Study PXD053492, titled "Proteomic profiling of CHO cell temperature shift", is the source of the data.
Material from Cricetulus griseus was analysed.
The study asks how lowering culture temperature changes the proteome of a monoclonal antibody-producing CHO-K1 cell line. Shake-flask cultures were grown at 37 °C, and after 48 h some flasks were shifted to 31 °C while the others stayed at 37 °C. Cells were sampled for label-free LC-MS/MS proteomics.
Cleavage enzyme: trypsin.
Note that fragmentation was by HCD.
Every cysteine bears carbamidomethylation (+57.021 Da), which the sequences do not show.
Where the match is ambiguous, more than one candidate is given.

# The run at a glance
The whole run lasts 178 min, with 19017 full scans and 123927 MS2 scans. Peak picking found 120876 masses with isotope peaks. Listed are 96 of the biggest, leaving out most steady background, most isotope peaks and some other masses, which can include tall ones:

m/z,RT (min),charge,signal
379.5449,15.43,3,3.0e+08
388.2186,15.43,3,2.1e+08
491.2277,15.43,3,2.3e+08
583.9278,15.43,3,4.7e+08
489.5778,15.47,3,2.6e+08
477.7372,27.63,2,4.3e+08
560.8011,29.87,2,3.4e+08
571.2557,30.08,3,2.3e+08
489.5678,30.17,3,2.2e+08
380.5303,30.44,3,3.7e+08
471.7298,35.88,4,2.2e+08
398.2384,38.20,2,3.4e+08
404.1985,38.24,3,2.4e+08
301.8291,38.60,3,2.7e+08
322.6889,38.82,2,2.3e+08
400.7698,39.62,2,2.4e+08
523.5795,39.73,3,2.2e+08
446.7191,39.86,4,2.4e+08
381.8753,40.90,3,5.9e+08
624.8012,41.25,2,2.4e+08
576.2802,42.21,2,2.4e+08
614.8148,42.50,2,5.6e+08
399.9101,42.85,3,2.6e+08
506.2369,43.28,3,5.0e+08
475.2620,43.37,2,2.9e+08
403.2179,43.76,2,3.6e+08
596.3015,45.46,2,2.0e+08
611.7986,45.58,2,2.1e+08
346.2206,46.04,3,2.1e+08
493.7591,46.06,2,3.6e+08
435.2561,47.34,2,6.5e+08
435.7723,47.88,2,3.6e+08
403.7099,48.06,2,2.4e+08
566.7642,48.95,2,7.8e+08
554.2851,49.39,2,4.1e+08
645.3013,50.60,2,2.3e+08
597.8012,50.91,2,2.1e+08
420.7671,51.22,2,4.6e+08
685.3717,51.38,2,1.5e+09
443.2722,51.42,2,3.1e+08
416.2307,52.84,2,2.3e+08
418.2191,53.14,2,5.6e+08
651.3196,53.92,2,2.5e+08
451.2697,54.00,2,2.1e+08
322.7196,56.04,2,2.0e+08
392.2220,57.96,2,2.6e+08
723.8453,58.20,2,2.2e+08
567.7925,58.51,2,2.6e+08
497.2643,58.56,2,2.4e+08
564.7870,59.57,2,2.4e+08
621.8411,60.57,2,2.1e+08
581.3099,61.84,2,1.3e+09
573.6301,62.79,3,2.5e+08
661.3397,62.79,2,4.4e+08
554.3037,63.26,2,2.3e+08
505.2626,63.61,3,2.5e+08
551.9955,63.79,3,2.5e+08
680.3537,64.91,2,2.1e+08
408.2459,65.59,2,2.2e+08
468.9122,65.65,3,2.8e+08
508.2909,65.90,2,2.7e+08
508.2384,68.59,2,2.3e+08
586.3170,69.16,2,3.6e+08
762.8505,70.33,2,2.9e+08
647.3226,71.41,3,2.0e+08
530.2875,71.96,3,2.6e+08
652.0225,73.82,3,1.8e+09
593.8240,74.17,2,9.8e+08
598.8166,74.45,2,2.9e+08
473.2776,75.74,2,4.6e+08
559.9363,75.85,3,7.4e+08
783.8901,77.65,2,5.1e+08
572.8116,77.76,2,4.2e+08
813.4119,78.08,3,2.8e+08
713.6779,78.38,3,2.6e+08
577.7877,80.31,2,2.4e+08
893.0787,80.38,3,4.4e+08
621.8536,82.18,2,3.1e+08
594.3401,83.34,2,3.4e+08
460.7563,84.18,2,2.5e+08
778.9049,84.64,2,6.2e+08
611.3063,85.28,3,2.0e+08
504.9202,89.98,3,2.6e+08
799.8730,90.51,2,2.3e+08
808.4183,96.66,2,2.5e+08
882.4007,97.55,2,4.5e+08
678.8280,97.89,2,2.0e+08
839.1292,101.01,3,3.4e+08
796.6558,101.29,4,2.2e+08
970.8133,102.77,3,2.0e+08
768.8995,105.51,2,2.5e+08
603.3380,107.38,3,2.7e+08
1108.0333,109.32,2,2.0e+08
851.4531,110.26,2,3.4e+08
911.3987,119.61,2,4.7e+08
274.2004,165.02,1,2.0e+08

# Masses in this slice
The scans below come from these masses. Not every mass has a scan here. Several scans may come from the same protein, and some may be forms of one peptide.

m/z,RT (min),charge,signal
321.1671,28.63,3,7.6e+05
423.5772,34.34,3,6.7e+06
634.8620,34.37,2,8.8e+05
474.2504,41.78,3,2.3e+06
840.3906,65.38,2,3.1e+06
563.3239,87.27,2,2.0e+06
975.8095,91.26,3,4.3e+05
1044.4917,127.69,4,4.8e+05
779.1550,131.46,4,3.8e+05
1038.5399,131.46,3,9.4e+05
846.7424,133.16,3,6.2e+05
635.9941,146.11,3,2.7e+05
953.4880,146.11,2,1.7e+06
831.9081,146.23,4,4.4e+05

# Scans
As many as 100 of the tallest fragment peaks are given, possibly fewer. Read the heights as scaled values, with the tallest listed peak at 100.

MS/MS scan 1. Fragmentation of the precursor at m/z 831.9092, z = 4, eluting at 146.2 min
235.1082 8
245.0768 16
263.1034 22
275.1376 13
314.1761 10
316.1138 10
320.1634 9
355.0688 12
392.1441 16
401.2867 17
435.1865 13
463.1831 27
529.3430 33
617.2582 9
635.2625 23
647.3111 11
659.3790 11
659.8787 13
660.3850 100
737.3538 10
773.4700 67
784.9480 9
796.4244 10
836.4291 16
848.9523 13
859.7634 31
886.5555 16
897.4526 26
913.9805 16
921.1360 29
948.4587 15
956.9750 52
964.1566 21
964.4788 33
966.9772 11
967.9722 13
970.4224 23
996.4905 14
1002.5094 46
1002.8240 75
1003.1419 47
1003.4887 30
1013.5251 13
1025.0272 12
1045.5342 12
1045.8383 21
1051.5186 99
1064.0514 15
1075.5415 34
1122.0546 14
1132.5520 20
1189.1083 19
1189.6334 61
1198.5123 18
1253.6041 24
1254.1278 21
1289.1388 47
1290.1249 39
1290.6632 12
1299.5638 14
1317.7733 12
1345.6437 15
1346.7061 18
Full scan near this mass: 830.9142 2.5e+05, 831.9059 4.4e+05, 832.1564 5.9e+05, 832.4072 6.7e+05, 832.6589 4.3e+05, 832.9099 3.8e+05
Rank 1: TAFDEAIAELDTLSEESYKDSTLIMQLLR and a sodium ion in place of a proton (+21.982 Da), position not fixed by the fragments
Assignment confidence: 90%
Peaks accounted for: 660.3850 y_5; 1051.5186 y_27+++; 773.4700 y_6; 956.9750 y_16++; 1289.1388 y_22++; 1002.5094 y_26+++; 529.3430 y_4; 859.7634 y_22+++; 921.1360 y_24+++; 463.1831 AFDE internal; 897.4526 y_23+++; 1253.6041 y_21++; 635.2625 b_6; 263.1034 FD internal; 964.1566 y_25+++; 1132.5520 y_19++; 1189.1083 y_20++; 1198.5123 b_11; 401.2867 y_3; 886.5555 y_7; 392.1441 FDE internal; 245.0768 DE internal; 948.4587 y_16-NH3++; 1064.0514 y_18++; 1299.5638 b_12; 435.1865 b_4; 659.8787 y_11++ iso1; 848.9523 y_14++; 1013.5251 y_17++; 1317.7733 y_11; 659.3790 y_11++; 316.1138 DEA internal; 617.2582 b_6-H2O; 320.1634 b_3; 235.1082 FD-CO internal

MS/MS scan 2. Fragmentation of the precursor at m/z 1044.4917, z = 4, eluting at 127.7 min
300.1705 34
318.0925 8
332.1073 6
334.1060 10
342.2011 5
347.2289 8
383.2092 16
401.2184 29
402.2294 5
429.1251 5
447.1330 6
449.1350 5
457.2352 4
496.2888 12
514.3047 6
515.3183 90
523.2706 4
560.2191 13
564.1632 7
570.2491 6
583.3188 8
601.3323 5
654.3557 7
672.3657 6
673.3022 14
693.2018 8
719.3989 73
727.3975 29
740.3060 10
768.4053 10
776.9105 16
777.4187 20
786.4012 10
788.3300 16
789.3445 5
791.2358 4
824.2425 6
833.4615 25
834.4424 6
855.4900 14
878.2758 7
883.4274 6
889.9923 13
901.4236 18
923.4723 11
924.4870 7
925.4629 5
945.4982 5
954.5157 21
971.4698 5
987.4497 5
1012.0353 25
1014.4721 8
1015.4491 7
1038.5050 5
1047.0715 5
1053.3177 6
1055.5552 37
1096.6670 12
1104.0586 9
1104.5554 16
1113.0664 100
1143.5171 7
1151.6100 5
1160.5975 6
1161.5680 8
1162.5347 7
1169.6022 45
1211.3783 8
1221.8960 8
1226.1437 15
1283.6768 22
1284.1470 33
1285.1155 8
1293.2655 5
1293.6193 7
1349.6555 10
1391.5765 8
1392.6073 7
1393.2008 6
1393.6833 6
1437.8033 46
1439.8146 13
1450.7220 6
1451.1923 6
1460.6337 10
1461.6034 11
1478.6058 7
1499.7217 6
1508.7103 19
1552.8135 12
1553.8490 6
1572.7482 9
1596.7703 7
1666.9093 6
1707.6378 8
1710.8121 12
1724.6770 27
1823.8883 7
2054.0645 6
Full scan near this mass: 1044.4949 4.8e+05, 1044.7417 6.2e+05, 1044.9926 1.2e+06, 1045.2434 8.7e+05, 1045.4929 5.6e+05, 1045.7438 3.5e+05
Rank 1: LWTLSANDMEDDSMDLIDSDELLDPEDLKKPDPASLK
Assignment confidence: 99%
Peaks accounted for: 1113.0664 y_20++; 515.3183 y_5; 719.3989 y_13++; 1437.8033 y_13; 1169.6022 y_21++; 1055.5552 y_19++; 300.1705 b_2; 727.3975 y_7; 401.2184 b_3; 1724.6770 b_15; 1012.0353 y_18++; 833.4615 y_15++; 1283.6768 y_23++; 954.5157 y_17++; 777.4187 y_14++ iso1; 901.4236 b_8; 1104.5554 y_20-NH3++; 776.9105 y_14++; 383.2092 b_3-H2O; 1226.1437 y_22++; 855.4900 y_8; 889.9923 y_16++; 1096.6670 y_10; 1552.8135 y_14; 496.2888 b_4-H2O; 1461.6034 b_13-NH3; 334.1060 DSM internal; 786.4012 b_7; 768.4053 b_7-H2O; 1104.0586 y_20-H2O++; 1707.6378 b_15-NH3; 1014.4721 b_9-H2O; 583.3188 b_5-H2O; 347.2289 y_3; 318.0925 DDS internal; 1391.5765 b_12; 1015.4491 b_9-NH3; 1478.6058 b_13; 1143.5171 b_10-H2O; 654.3557 b_6-H2O; 447.1330 EDDS internal; 332.1073 SDE internal; 1160.5975 y_21-H2O++; 672.3657 b_6; 514.3047 b_4; 883.4274 b_8-H2O; 449.1350 DDSM internal; 945.4982 y_17-H2O++; 342.2011 DLI internal; 601.3323 b_5

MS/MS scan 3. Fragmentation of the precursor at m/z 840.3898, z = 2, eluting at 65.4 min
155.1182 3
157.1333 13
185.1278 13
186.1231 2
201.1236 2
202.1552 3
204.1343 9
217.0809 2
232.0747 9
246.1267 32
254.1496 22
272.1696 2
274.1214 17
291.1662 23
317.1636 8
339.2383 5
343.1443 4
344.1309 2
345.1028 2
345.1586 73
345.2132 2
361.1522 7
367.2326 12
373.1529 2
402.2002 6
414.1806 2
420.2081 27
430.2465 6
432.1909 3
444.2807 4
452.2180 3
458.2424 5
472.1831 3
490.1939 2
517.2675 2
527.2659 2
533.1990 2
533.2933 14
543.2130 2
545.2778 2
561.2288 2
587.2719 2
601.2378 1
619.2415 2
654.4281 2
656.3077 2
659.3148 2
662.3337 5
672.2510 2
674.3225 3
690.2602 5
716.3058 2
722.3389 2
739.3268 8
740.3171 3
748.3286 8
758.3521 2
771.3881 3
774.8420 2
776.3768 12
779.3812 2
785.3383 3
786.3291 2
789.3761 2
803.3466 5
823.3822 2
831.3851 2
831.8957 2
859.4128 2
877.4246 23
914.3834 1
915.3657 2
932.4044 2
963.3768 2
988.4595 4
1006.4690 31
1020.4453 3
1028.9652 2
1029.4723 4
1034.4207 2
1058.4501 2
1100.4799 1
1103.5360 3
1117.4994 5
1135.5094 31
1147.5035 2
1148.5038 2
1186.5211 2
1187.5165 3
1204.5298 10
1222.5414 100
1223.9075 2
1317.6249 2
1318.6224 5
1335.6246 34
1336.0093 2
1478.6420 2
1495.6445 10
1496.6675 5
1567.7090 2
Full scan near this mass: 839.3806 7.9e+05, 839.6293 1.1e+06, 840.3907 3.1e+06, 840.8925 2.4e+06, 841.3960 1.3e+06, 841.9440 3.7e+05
Rank 1: LACLSEETNEIESGK
Assignment confidence: 99%
Peaks accounted for: 1222.5414 y_11; 345.1586 b_3; 1335.6246 y_12; 246.1267 CL-CO internal; 1135.5094 y_10; 1006.4690 y_9; 420.2081 y_4; 877.4246 y_8; 291.1662 y_3; 274.1214 CL internal; 533.2933 y_5; 157.1333 a_2; 185.1278 b_2; 776.3768 y_7; 1495.6445 y_13; 1204.5298 y_11-H2O; 204.1343 y_2; 232.0747 AC internal; 748.3286 y_13++; 739.3268 y_13-H2O++; 317.1636 a_3; 361.1522 CLS internal; 430.2465 a_4; 402.2002 y_4-H2O; 458.2424 b_4; 662.3337 y_6; 1117.4994 y_10-H2O; 988.4595 y_9-H2O; 343.1443 CLS-H2O internal; 432.1909 ACLS internal; 674.3225 b_6; 545.2778 b_5; 859.4128 y_8-H2O; 1317.6249 y_12-H2O; 656.3077 b_6-H2O; 1478.6420 y_13-NH3; 831.3851 precursor-H2O++; 527.2659 b_5-H2O; 774.8420 y_14-H2O++; 659.3148 y_12-H2O++; 490.1939 CLSE internal; 201.1236 LS internal; 217.0809 SE internal; 186.1231 y_2-H2O

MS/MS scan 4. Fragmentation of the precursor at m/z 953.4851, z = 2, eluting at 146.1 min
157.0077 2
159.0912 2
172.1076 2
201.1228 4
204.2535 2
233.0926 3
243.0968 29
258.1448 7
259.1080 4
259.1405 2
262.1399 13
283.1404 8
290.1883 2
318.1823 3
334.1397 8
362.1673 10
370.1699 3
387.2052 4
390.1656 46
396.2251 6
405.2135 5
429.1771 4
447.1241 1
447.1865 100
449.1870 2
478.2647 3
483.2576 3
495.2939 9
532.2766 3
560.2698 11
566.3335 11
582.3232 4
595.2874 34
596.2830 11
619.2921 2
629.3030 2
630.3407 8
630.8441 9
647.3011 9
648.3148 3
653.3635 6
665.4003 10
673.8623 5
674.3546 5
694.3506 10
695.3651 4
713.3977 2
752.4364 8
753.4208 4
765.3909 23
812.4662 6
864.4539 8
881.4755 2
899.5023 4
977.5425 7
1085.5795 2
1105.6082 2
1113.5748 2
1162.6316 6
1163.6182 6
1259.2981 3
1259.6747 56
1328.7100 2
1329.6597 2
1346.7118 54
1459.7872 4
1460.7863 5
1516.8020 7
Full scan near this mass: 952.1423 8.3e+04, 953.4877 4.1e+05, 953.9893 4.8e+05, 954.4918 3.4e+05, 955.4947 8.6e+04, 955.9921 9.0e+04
Rank 1: (ac)-AEFGISPGQLVAVFWDK
Assignment confidence: 99%
Peaks accounted for: 447.1865 b_4; 1259.6747 y_11; 1346.7118 y_12; 390.1656 b_3; 595.2874 y_4; 243.0968 b_2; 765.3909 y_6; 262.1399 y_2; 560.2698 b_5; 694.3506 y_5; 362.1673 a_3; 647.3011 b_6; 495.2939 PGQLV internal; 630.8441 y_11++ iso1; 864.4539 y_7; 334.1397 EFG internal; 283.1404 PGQ internal; 630.3407 y_11++; 977.5425 y_8; 1516.8020 y_14; 258.1448 GIS internal; 396.2251 PGQL internal; 1162.6316 y_10; 405.2135 FGIS internal; 673.8623 y_12++; 1460.7863 y_13 iso1; 201.1228 IS internal; 1459.7872 y_13; 429.1771 b_4-H2O; 370.1699 SPGQ internal; 532.2766 a_5; 318.1823 FGI internal; 1105.6082 y_9; 159.0912 imm. W; 1328.7100 y_12-H2O

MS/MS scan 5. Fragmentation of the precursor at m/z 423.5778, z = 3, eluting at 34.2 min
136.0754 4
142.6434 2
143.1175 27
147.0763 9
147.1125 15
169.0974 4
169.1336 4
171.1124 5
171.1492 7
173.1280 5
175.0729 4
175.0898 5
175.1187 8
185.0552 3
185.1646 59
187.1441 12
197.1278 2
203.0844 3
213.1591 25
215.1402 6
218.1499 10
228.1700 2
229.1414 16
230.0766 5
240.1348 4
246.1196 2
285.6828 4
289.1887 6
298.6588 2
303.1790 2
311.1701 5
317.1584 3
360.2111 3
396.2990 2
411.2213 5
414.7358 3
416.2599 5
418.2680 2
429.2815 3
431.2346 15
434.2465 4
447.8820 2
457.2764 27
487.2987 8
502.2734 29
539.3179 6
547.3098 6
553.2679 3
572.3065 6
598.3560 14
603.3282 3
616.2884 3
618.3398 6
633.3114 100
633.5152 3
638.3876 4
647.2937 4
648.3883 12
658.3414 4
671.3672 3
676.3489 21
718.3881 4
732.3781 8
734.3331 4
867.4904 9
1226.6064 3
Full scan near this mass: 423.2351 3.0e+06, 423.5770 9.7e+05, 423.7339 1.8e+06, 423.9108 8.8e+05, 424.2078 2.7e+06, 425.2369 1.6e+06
Rank 1: SSVKPVVDPAAAK
Assignment confidence: 99%
Peaks accounted for: 457.2764 y_5; 229.1414 y_5++; 147.1125 y_1; 598.3560 b_6; 218.1499 y_2; 147.0763 a_2; 867.4904 y_9; 572.3065 y_6; 539.3179 y_11-NH3++; 289.1887 y_3; 311.1701 PAAA internal; 411.2213 PVVD internal; 175.0729 b_2; 434.2465 y_9++; 240.1348 PAA internal; 671.3672 y_7

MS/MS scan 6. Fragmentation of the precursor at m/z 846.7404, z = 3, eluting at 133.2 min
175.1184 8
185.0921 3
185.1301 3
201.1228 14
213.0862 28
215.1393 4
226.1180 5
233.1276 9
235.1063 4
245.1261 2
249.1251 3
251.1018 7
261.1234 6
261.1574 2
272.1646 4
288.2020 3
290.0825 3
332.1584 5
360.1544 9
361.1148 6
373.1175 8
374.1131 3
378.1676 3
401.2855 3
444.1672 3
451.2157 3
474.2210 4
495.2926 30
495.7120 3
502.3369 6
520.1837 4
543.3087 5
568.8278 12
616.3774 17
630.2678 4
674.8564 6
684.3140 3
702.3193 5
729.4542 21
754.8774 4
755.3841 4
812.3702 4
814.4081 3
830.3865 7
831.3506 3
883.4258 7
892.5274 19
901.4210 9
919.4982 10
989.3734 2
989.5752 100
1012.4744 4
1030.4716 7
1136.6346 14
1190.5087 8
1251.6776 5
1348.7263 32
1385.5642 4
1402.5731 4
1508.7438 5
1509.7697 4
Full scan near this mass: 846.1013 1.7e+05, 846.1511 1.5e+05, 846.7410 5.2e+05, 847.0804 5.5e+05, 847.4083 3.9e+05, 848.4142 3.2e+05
Rank 1: SLADSLDQAECPDFPYLNTLLR
Assignment confidence: 99%
Peaks accounted for: 989.5752 y_8; 1348.7263 y_11; 495.2926 y_8++; 213.0862 PD internal; 729.4542 y_6; 892.5274 y_7; 616.3774 y_5; 1136.6346 y_9; 201.1228 b_2; 568.8278 y_9++; 901.4210 b_9; 360.1544 PDF internal; 233.1276 PY-CO internal; 175.1184 y_1; 373.1175 CPD internal; 1190.5087 b_11; 830.3865 b_8; 1030.4716 b_10; 883.4258 b_9-H2O; 674.8564 y_11++; 261.1234 PY internal; 361.1148 AEC internal; 502.3369 y_4; 1251.6776 y_10; 702.3193 b_7; 1508.7438 y_12; 474.2210 b_5; 1402.5731 b_13; 755.3841 y_12++ iso1; 812.3702 b_8-H2O; 520.1837 CPDF internal; 754.8774 y_12++; 215.1393 TL internal; 272.1646 b_3; 1012.4744 b_10-H2O; 1385.5642 b_13-NH3; 684.3140 b_7-H2O; 401.2855 y_3; 185.0921 PD-CO internal; 288.2020 y_2; 245.1261 FP internal

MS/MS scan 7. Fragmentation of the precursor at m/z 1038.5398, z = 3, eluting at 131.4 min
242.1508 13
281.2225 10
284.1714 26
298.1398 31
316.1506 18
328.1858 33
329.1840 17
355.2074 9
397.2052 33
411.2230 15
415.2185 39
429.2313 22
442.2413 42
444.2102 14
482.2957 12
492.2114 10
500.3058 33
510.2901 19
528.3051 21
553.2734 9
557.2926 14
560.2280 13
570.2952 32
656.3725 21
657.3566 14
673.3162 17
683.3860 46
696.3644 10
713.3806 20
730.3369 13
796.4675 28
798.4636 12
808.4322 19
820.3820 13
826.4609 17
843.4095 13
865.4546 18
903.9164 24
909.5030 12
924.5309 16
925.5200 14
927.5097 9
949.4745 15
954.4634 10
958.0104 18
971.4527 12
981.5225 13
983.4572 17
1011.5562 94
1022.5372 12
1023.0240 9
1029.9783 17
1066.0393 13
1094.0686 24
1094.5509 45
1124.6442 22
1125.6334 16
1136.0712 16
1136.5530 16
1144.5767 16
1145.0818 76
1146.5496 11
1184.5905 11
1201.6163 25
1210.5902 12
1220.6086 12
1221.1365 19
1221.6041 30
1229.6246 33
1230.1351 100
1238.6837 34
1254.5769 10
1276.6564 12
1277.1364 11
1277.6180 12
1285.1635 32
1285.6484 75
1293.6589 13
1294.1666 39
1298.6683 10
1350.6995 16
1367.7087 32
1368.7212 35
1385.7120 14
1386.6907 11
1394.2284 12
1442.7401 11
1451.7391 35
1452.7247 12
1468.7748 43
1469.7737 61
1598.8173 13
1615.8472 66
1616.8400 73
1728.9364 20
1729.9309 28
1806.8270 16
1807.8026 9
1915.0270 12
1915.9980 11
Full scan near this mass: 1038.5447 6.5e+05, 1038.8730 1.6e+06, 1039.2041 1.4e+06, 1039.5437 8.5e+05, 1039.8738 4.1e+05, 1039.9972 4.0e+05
Rank 1: LVDSLQGLTGSEGQIFTENISQLLQSAHK
Assignment confidence: 99%
Peaks accounted for: 1011.5562 y_9; 1616.8400 y_14 iso1; 1615.8472 y_14; 1469.7737 y_13 iso1; 683.3860 y_6; 1468.7748 y_13; 442.2413 y_4; 415.2185 b_4; 1368.7212 y_12 iso1; 1451.7391 y_13-NH3; 1238.6837 y_11; 397.2052 b_4-H2O; 328.1858 b_3; 1229.6246 y_23++; 500.3058 a_5; 1285.1635 y_24-NH3++; 1367.7087 y_12; 570.2952 y_5; 298.1398 DSL-H2O internal; 796.4675 y_7; 1729.9309 y_15 iso1; 284.1714 y_2; 1094.0686 y_20++; 1124.6442 y_10; 528.3051 b_5; 656.3725 b_6; 713.3806 b_7; 1728.9364 y_15; 808.4322 y_14++; 510.2901 b_5-H2O; 1221.1365 y_23-NH3++; 316.1506 DSL internal; 329.1840 SLQ internal; 826.4609 b_8; 1144.5767 y_21++; 1136.0712 y_21-NH3++; 1350.6995 y_12-NH3; 924.5309 y_8; 444.2102 DSLQ internal; 1385.7120 b_14; 1598.8173 y_14-NH3; 242.1508 LQ internal; 1293.6589 y_24++; 909.5030 b_9-H2O; 1220.6086 y_23-H2O++; 1442.7401 y_27-NH3++; 492.2114 FTEN internal; 696.3644 b_7-NH3; 927.5097 b_9; 355.2074 y_3; 553.2734 y_5-NH3

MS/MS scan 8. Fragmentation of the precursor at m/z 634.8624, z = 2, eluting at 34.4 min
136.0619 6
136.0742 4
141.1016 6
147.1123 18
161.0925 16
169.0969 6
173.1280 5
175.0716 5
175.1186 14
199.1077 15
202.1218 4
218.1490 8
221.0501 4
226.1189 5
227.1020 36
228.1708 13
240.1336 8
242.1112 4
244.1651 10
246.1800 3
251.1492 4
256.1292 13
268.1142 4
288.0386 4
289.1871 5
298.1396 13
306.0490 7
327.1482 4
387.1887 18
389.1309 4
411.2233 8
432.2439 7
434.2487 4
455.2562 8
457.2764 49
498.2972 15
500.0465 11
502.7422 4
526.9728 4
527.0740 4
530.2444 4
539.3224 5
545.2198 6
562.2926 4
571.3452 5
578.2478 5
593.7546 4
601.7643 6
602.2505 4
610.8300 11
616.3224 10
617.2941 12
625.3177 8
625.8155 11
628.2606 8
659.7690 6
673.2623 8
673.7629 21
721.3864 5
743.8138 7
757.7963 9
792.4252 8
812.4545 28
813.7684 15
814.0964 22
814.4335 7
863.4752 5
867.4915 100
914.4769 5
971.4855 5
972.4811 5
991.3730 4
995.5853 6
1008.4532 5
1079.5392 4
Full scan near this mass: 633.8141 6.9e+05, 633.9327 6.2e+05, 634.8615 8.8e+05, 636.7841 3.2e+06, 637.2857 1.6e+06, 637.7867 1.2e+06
Same neutral mass as scan 5, at another charge and at about the same time. Recurring here: that scan's b_2, y_1, y_2, y_3, y_5, y_9 and y_9++.
Rank 1: SSVKPVVDPAAAK
Assignment confidence: 99%
Peaks accounted for: 867.4915 y_9; 457.2764 y_5; 812.4545 b_8; 147.1123 y_1; 498.2972 y_10++; 256.1292 b_3-H2O; 218.1490 y_2; 455.2562 b_9++; 240.1336 PAA internal; 411.2233 PVVD internal; 995.5853 y_10; 175.0716 b_2; 289.1871 y_3; 539.3224 y_11-NH3++; 434.2487 y_9++

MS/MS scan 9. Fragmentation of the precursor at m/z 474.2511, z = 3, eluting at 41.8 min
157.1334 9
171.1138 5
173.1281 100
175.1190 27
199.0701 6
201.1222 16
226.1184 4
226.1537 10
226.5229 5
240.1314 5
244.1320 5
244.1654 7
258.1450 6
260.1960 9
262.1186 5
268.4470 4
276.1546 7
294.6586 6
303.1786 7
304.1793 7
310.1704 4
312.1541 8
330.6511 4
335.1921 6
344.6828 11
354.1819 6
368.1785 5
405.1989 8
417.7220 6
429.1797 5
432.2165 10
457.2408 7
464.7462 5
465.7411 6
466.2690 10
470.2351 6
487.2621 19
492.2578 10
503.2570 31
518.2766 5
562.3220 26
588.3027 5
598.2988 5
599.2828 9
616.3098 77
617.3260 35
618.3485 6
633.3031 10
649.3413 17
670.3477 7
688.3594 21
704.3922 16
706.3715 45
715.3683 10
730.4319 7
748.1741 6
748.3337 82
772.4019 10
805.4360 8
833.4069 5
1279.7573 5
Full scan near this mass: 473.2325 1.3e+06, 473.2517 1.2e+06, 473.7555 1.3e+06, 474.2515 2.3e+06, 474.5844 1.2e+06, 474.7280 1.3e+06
Rank 1: KPNFEVGSSSQLK
Assignment confidence: 99%
Peaks accounted for: 616.3098 b_5; 706.3715 y_7; 562.3220 y_5; 688.3594 y_7-H2O; 487.2621 b_4; 649.3413 y_6; 344.6828 y_7-H2O++; 226.1537 b_2; 772.4019 b_7; 715.3683 b_6; 599.2828 b_5-NH3; 260.1960 y_2; 805.4360 y_8; 470.2351 b_4-NH3; 244.1320 b_4++; 598.2988 y_11++
Probably co-isolated: SIDDLEEK/2 at m/z 474.73, with 201.1222 b_2; 276.1546 y_2; 405.1989 y_3; 518.2766 y_4; 633.3031 y_5; 748.3337 y_6

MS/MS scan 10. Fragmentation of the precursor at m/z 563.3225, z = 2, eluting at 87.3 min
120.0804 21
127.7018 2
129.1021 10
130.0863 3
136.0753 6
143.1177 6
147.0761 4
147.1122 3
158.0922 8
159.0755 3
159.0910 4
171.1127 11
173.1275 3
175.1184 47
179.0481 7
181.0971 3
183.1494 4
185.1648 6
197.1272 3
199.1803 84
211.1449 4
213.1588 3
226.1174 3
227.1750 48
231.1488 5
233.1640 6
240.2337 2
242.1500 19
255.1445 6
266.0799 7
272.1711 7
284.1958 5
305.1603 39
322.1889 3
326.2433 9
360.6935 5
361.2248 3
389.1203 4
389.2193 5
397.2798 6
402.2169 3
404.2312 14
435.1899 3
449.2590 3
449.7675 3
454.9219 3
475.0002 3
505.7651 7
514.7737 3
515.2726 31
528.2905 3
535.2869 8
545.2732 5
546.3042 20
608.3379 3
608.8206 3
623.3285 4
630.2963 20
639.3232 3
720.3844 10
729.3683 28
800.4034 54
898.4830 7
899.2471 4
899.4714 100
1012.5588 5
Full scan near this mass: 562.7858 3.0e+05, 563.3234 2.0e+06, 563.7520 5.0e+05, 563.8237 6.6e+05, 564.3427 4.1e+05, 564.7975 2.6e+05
Rank 1: IIVAVDGWPR
Assignment confidence: 99%
Peaks accounted for: 899.4714 y_8; 199.1803 a_2; 800.4034 y_7; 227.1750 b_2; 175.1184 y_1; 515.2726 y_4; 729.3683 y_6; 630.2963 y_5; 171.1127 VA internal; 326.2433 b_3; 158.0922 y_1-NH3; 272.1711 y_2; 255.1445 y_2-NH3; 143.1177 VA-CO internal; 185.1648 IV-CO internal; 397.2798 b_4; 1012.5588 y_9; 284.1958 IVA internal; 159.0910 imm. W; 213.1588 IV internal

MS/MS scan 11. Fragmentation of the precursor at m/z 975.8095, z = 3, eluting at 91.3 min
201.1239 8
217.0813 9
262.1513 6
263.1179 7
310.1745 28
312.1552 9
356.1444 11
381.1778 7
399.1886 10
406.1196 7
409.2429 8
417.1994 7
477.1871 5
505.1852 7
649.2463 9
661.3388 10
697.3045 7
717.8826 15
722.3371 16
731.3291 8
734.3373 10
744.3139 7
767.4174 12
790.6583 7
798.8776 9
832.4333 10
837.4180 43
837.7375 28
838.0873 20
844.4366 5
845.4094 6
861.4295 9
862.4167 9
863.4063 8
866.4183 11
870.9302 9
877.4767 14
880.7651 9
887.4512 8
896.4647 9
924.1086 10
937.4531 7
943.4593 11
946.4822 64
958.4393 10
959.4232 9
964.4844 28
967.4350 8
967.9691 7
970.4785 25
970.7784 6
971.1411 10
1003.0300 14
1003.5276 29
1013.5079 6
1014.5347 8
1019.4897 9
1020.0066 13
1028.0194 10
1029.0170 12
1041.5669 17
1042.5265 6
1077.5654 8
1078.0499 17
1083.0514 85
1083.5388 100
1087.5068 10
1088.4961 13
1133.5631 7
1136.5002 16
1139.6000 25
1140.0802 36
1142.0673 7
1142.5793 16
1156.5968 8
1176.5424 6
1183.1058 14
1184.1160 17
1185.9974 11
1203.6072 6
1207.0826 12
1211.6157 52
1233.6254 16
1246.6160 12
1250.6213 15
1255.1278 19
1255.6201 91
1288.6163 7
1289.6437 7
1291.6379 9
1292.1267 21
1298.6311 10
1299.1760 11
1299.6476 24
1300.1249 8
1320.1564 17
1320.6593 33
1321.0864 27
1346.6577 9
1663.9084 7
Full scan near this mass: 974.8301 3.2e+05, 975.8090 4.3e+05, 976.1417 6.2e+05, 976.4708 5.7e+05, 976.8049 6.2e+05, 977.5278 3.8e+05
Rank 1: ESLSPEEVQSVQEHLGYHSDSLLSVR
Assignment confidence: 90%
Peaks accounted for: 1255.1278 y_22++; 1233.6254 y_11; 1246.6160 y_22-NH3++; 866.4183 b_16-H2O++; 399.1886 b_4-H2O; 1028.0194 y_18++; 1298.6311 y_23++; 870.9302 y_15++; 1346.6577 y_24-NH3++; 312.1552 b_3-H2O; 217.0813 b_2; 862.4167 y_15-NH3++; 1019.4897 y_18-NH3++; 1077.5654 y_19++; 1142.0673 y_20++; 1289.6437 y_23-H2O++; 417.1994 b_4; 1133.5631 y_20-NH3++

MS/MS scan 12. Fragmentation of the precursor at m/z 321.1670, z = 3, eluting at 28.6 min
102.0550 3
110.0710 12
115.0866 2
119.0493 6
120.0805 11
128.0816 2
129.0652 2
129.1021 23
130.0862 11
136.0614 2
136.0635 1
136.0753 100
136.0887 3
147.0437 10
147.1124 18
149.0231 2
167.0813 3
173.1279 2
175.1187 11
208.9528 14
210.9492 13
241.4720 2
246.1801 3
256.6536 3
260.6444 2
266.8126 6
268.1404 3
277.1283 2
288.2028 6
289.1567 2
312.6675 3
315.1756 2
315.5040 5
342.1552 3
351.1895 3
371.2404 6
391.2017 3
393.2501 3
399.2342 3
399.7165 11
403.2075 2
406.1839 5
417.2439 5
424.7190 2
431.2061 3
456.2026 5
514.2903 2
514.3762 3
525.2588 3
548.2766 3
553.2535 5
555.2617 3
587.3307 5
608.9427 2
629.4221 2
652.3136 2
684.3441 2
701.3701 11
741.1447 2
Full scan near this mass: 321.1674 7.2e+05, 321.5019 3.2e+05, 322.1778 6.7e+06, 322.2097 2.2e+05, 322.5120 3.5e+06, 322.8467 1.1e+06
Rank 1: YPNGHFVK
Assignment confidence: 99%
Peaks accounted for: 136.0753 imm. Y; 129.1021 y_1-H2O; 147.1124 y_1; 110.0710 imm. H; 120.0805 imm. F; 701.3701 y_6; 399.7165 y_7++; 130.0862 y_1-NH3; 266.8126 y_7+++; 553.2535 PNGHF internal; 406.1839 PNGH internal; 587.3307 y_5; 342.1552 GHF internal; 391.2017 y_7-NH3++; 393.2501 y_3; 246.1801 y_2; 351.1895 y_6++; 684.3441 y_6-NH3

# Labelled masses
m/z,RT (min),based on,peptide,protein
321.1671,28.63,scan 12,YPNGHFVK,Exosome complex exonuclease RRP44 (A0A8C2MWB4)
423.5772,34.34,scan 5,SSVKPVVDPAAAK,Ciapin1
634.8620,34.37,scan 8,SSVKPVVDPAAAK,Ciapin1
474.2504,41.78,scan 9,KPNFEVGSSSQLK,Ciapin1
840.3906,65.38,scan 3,LACLSEETNEIESGK,Exosome complex exonuclease RRP44 (A0A8C2MWB4)
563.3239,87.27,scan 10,IIVAVDGWPR,Exosome complex exonuclease RRP44 (A0A8C2MWB4)
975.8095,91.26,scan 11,ESLSPEEVQSVQEHLGYHSDSLLSVR,Ciapin1
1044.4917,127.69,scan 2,LWTLSANDMEDDSMDLIDSDELLDPEDLKKPDPASLK,Ciapin1
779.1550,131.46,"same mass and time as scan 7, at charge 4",LVDSLQGLTGSEGQIFTENISQLLQSAHK,Ciapin1
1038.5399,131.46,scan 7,LVDSLQGLTGSEGQIFTENISQLLQSAHK,Ciapin1
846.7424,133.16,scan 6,SLADSLDQAECPDFPYLNTLLR,Exosome complex exonuclease RRP44 (A0A8C2MWB4)
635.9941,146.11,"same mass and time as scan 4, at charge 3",(ac)-AEFGISPGQLVAVFWDK,Ciapin1
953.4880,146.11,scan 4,(ac)-AEFGISPGQLVAVFWDK,Ciapin1
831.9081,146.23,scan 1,"TAFDEAIAELDTLSEESYKDSTLIMQLLR and a sodium ion in place of a proton (+21.982 Da), position not fixed by the fragments",Ywhaz

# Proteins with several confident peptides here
- Scans 2, 4, 5, 7, 8, 9 and 11: 6 peptides of Anamorsin (Ciapin1, G3HIL4). These scans cover residues 2-18, 28-56, 133-158, 163-175 and 182-231 of its 309 residues.
- Scans 3, 6, 10 and 12: 4 peptides of Exosome complex exonuclease RRP44 (A0A8C2MWB4). These scans cover residues 211-225, 398-407, 411-418 and 720-741 of its 958 residues.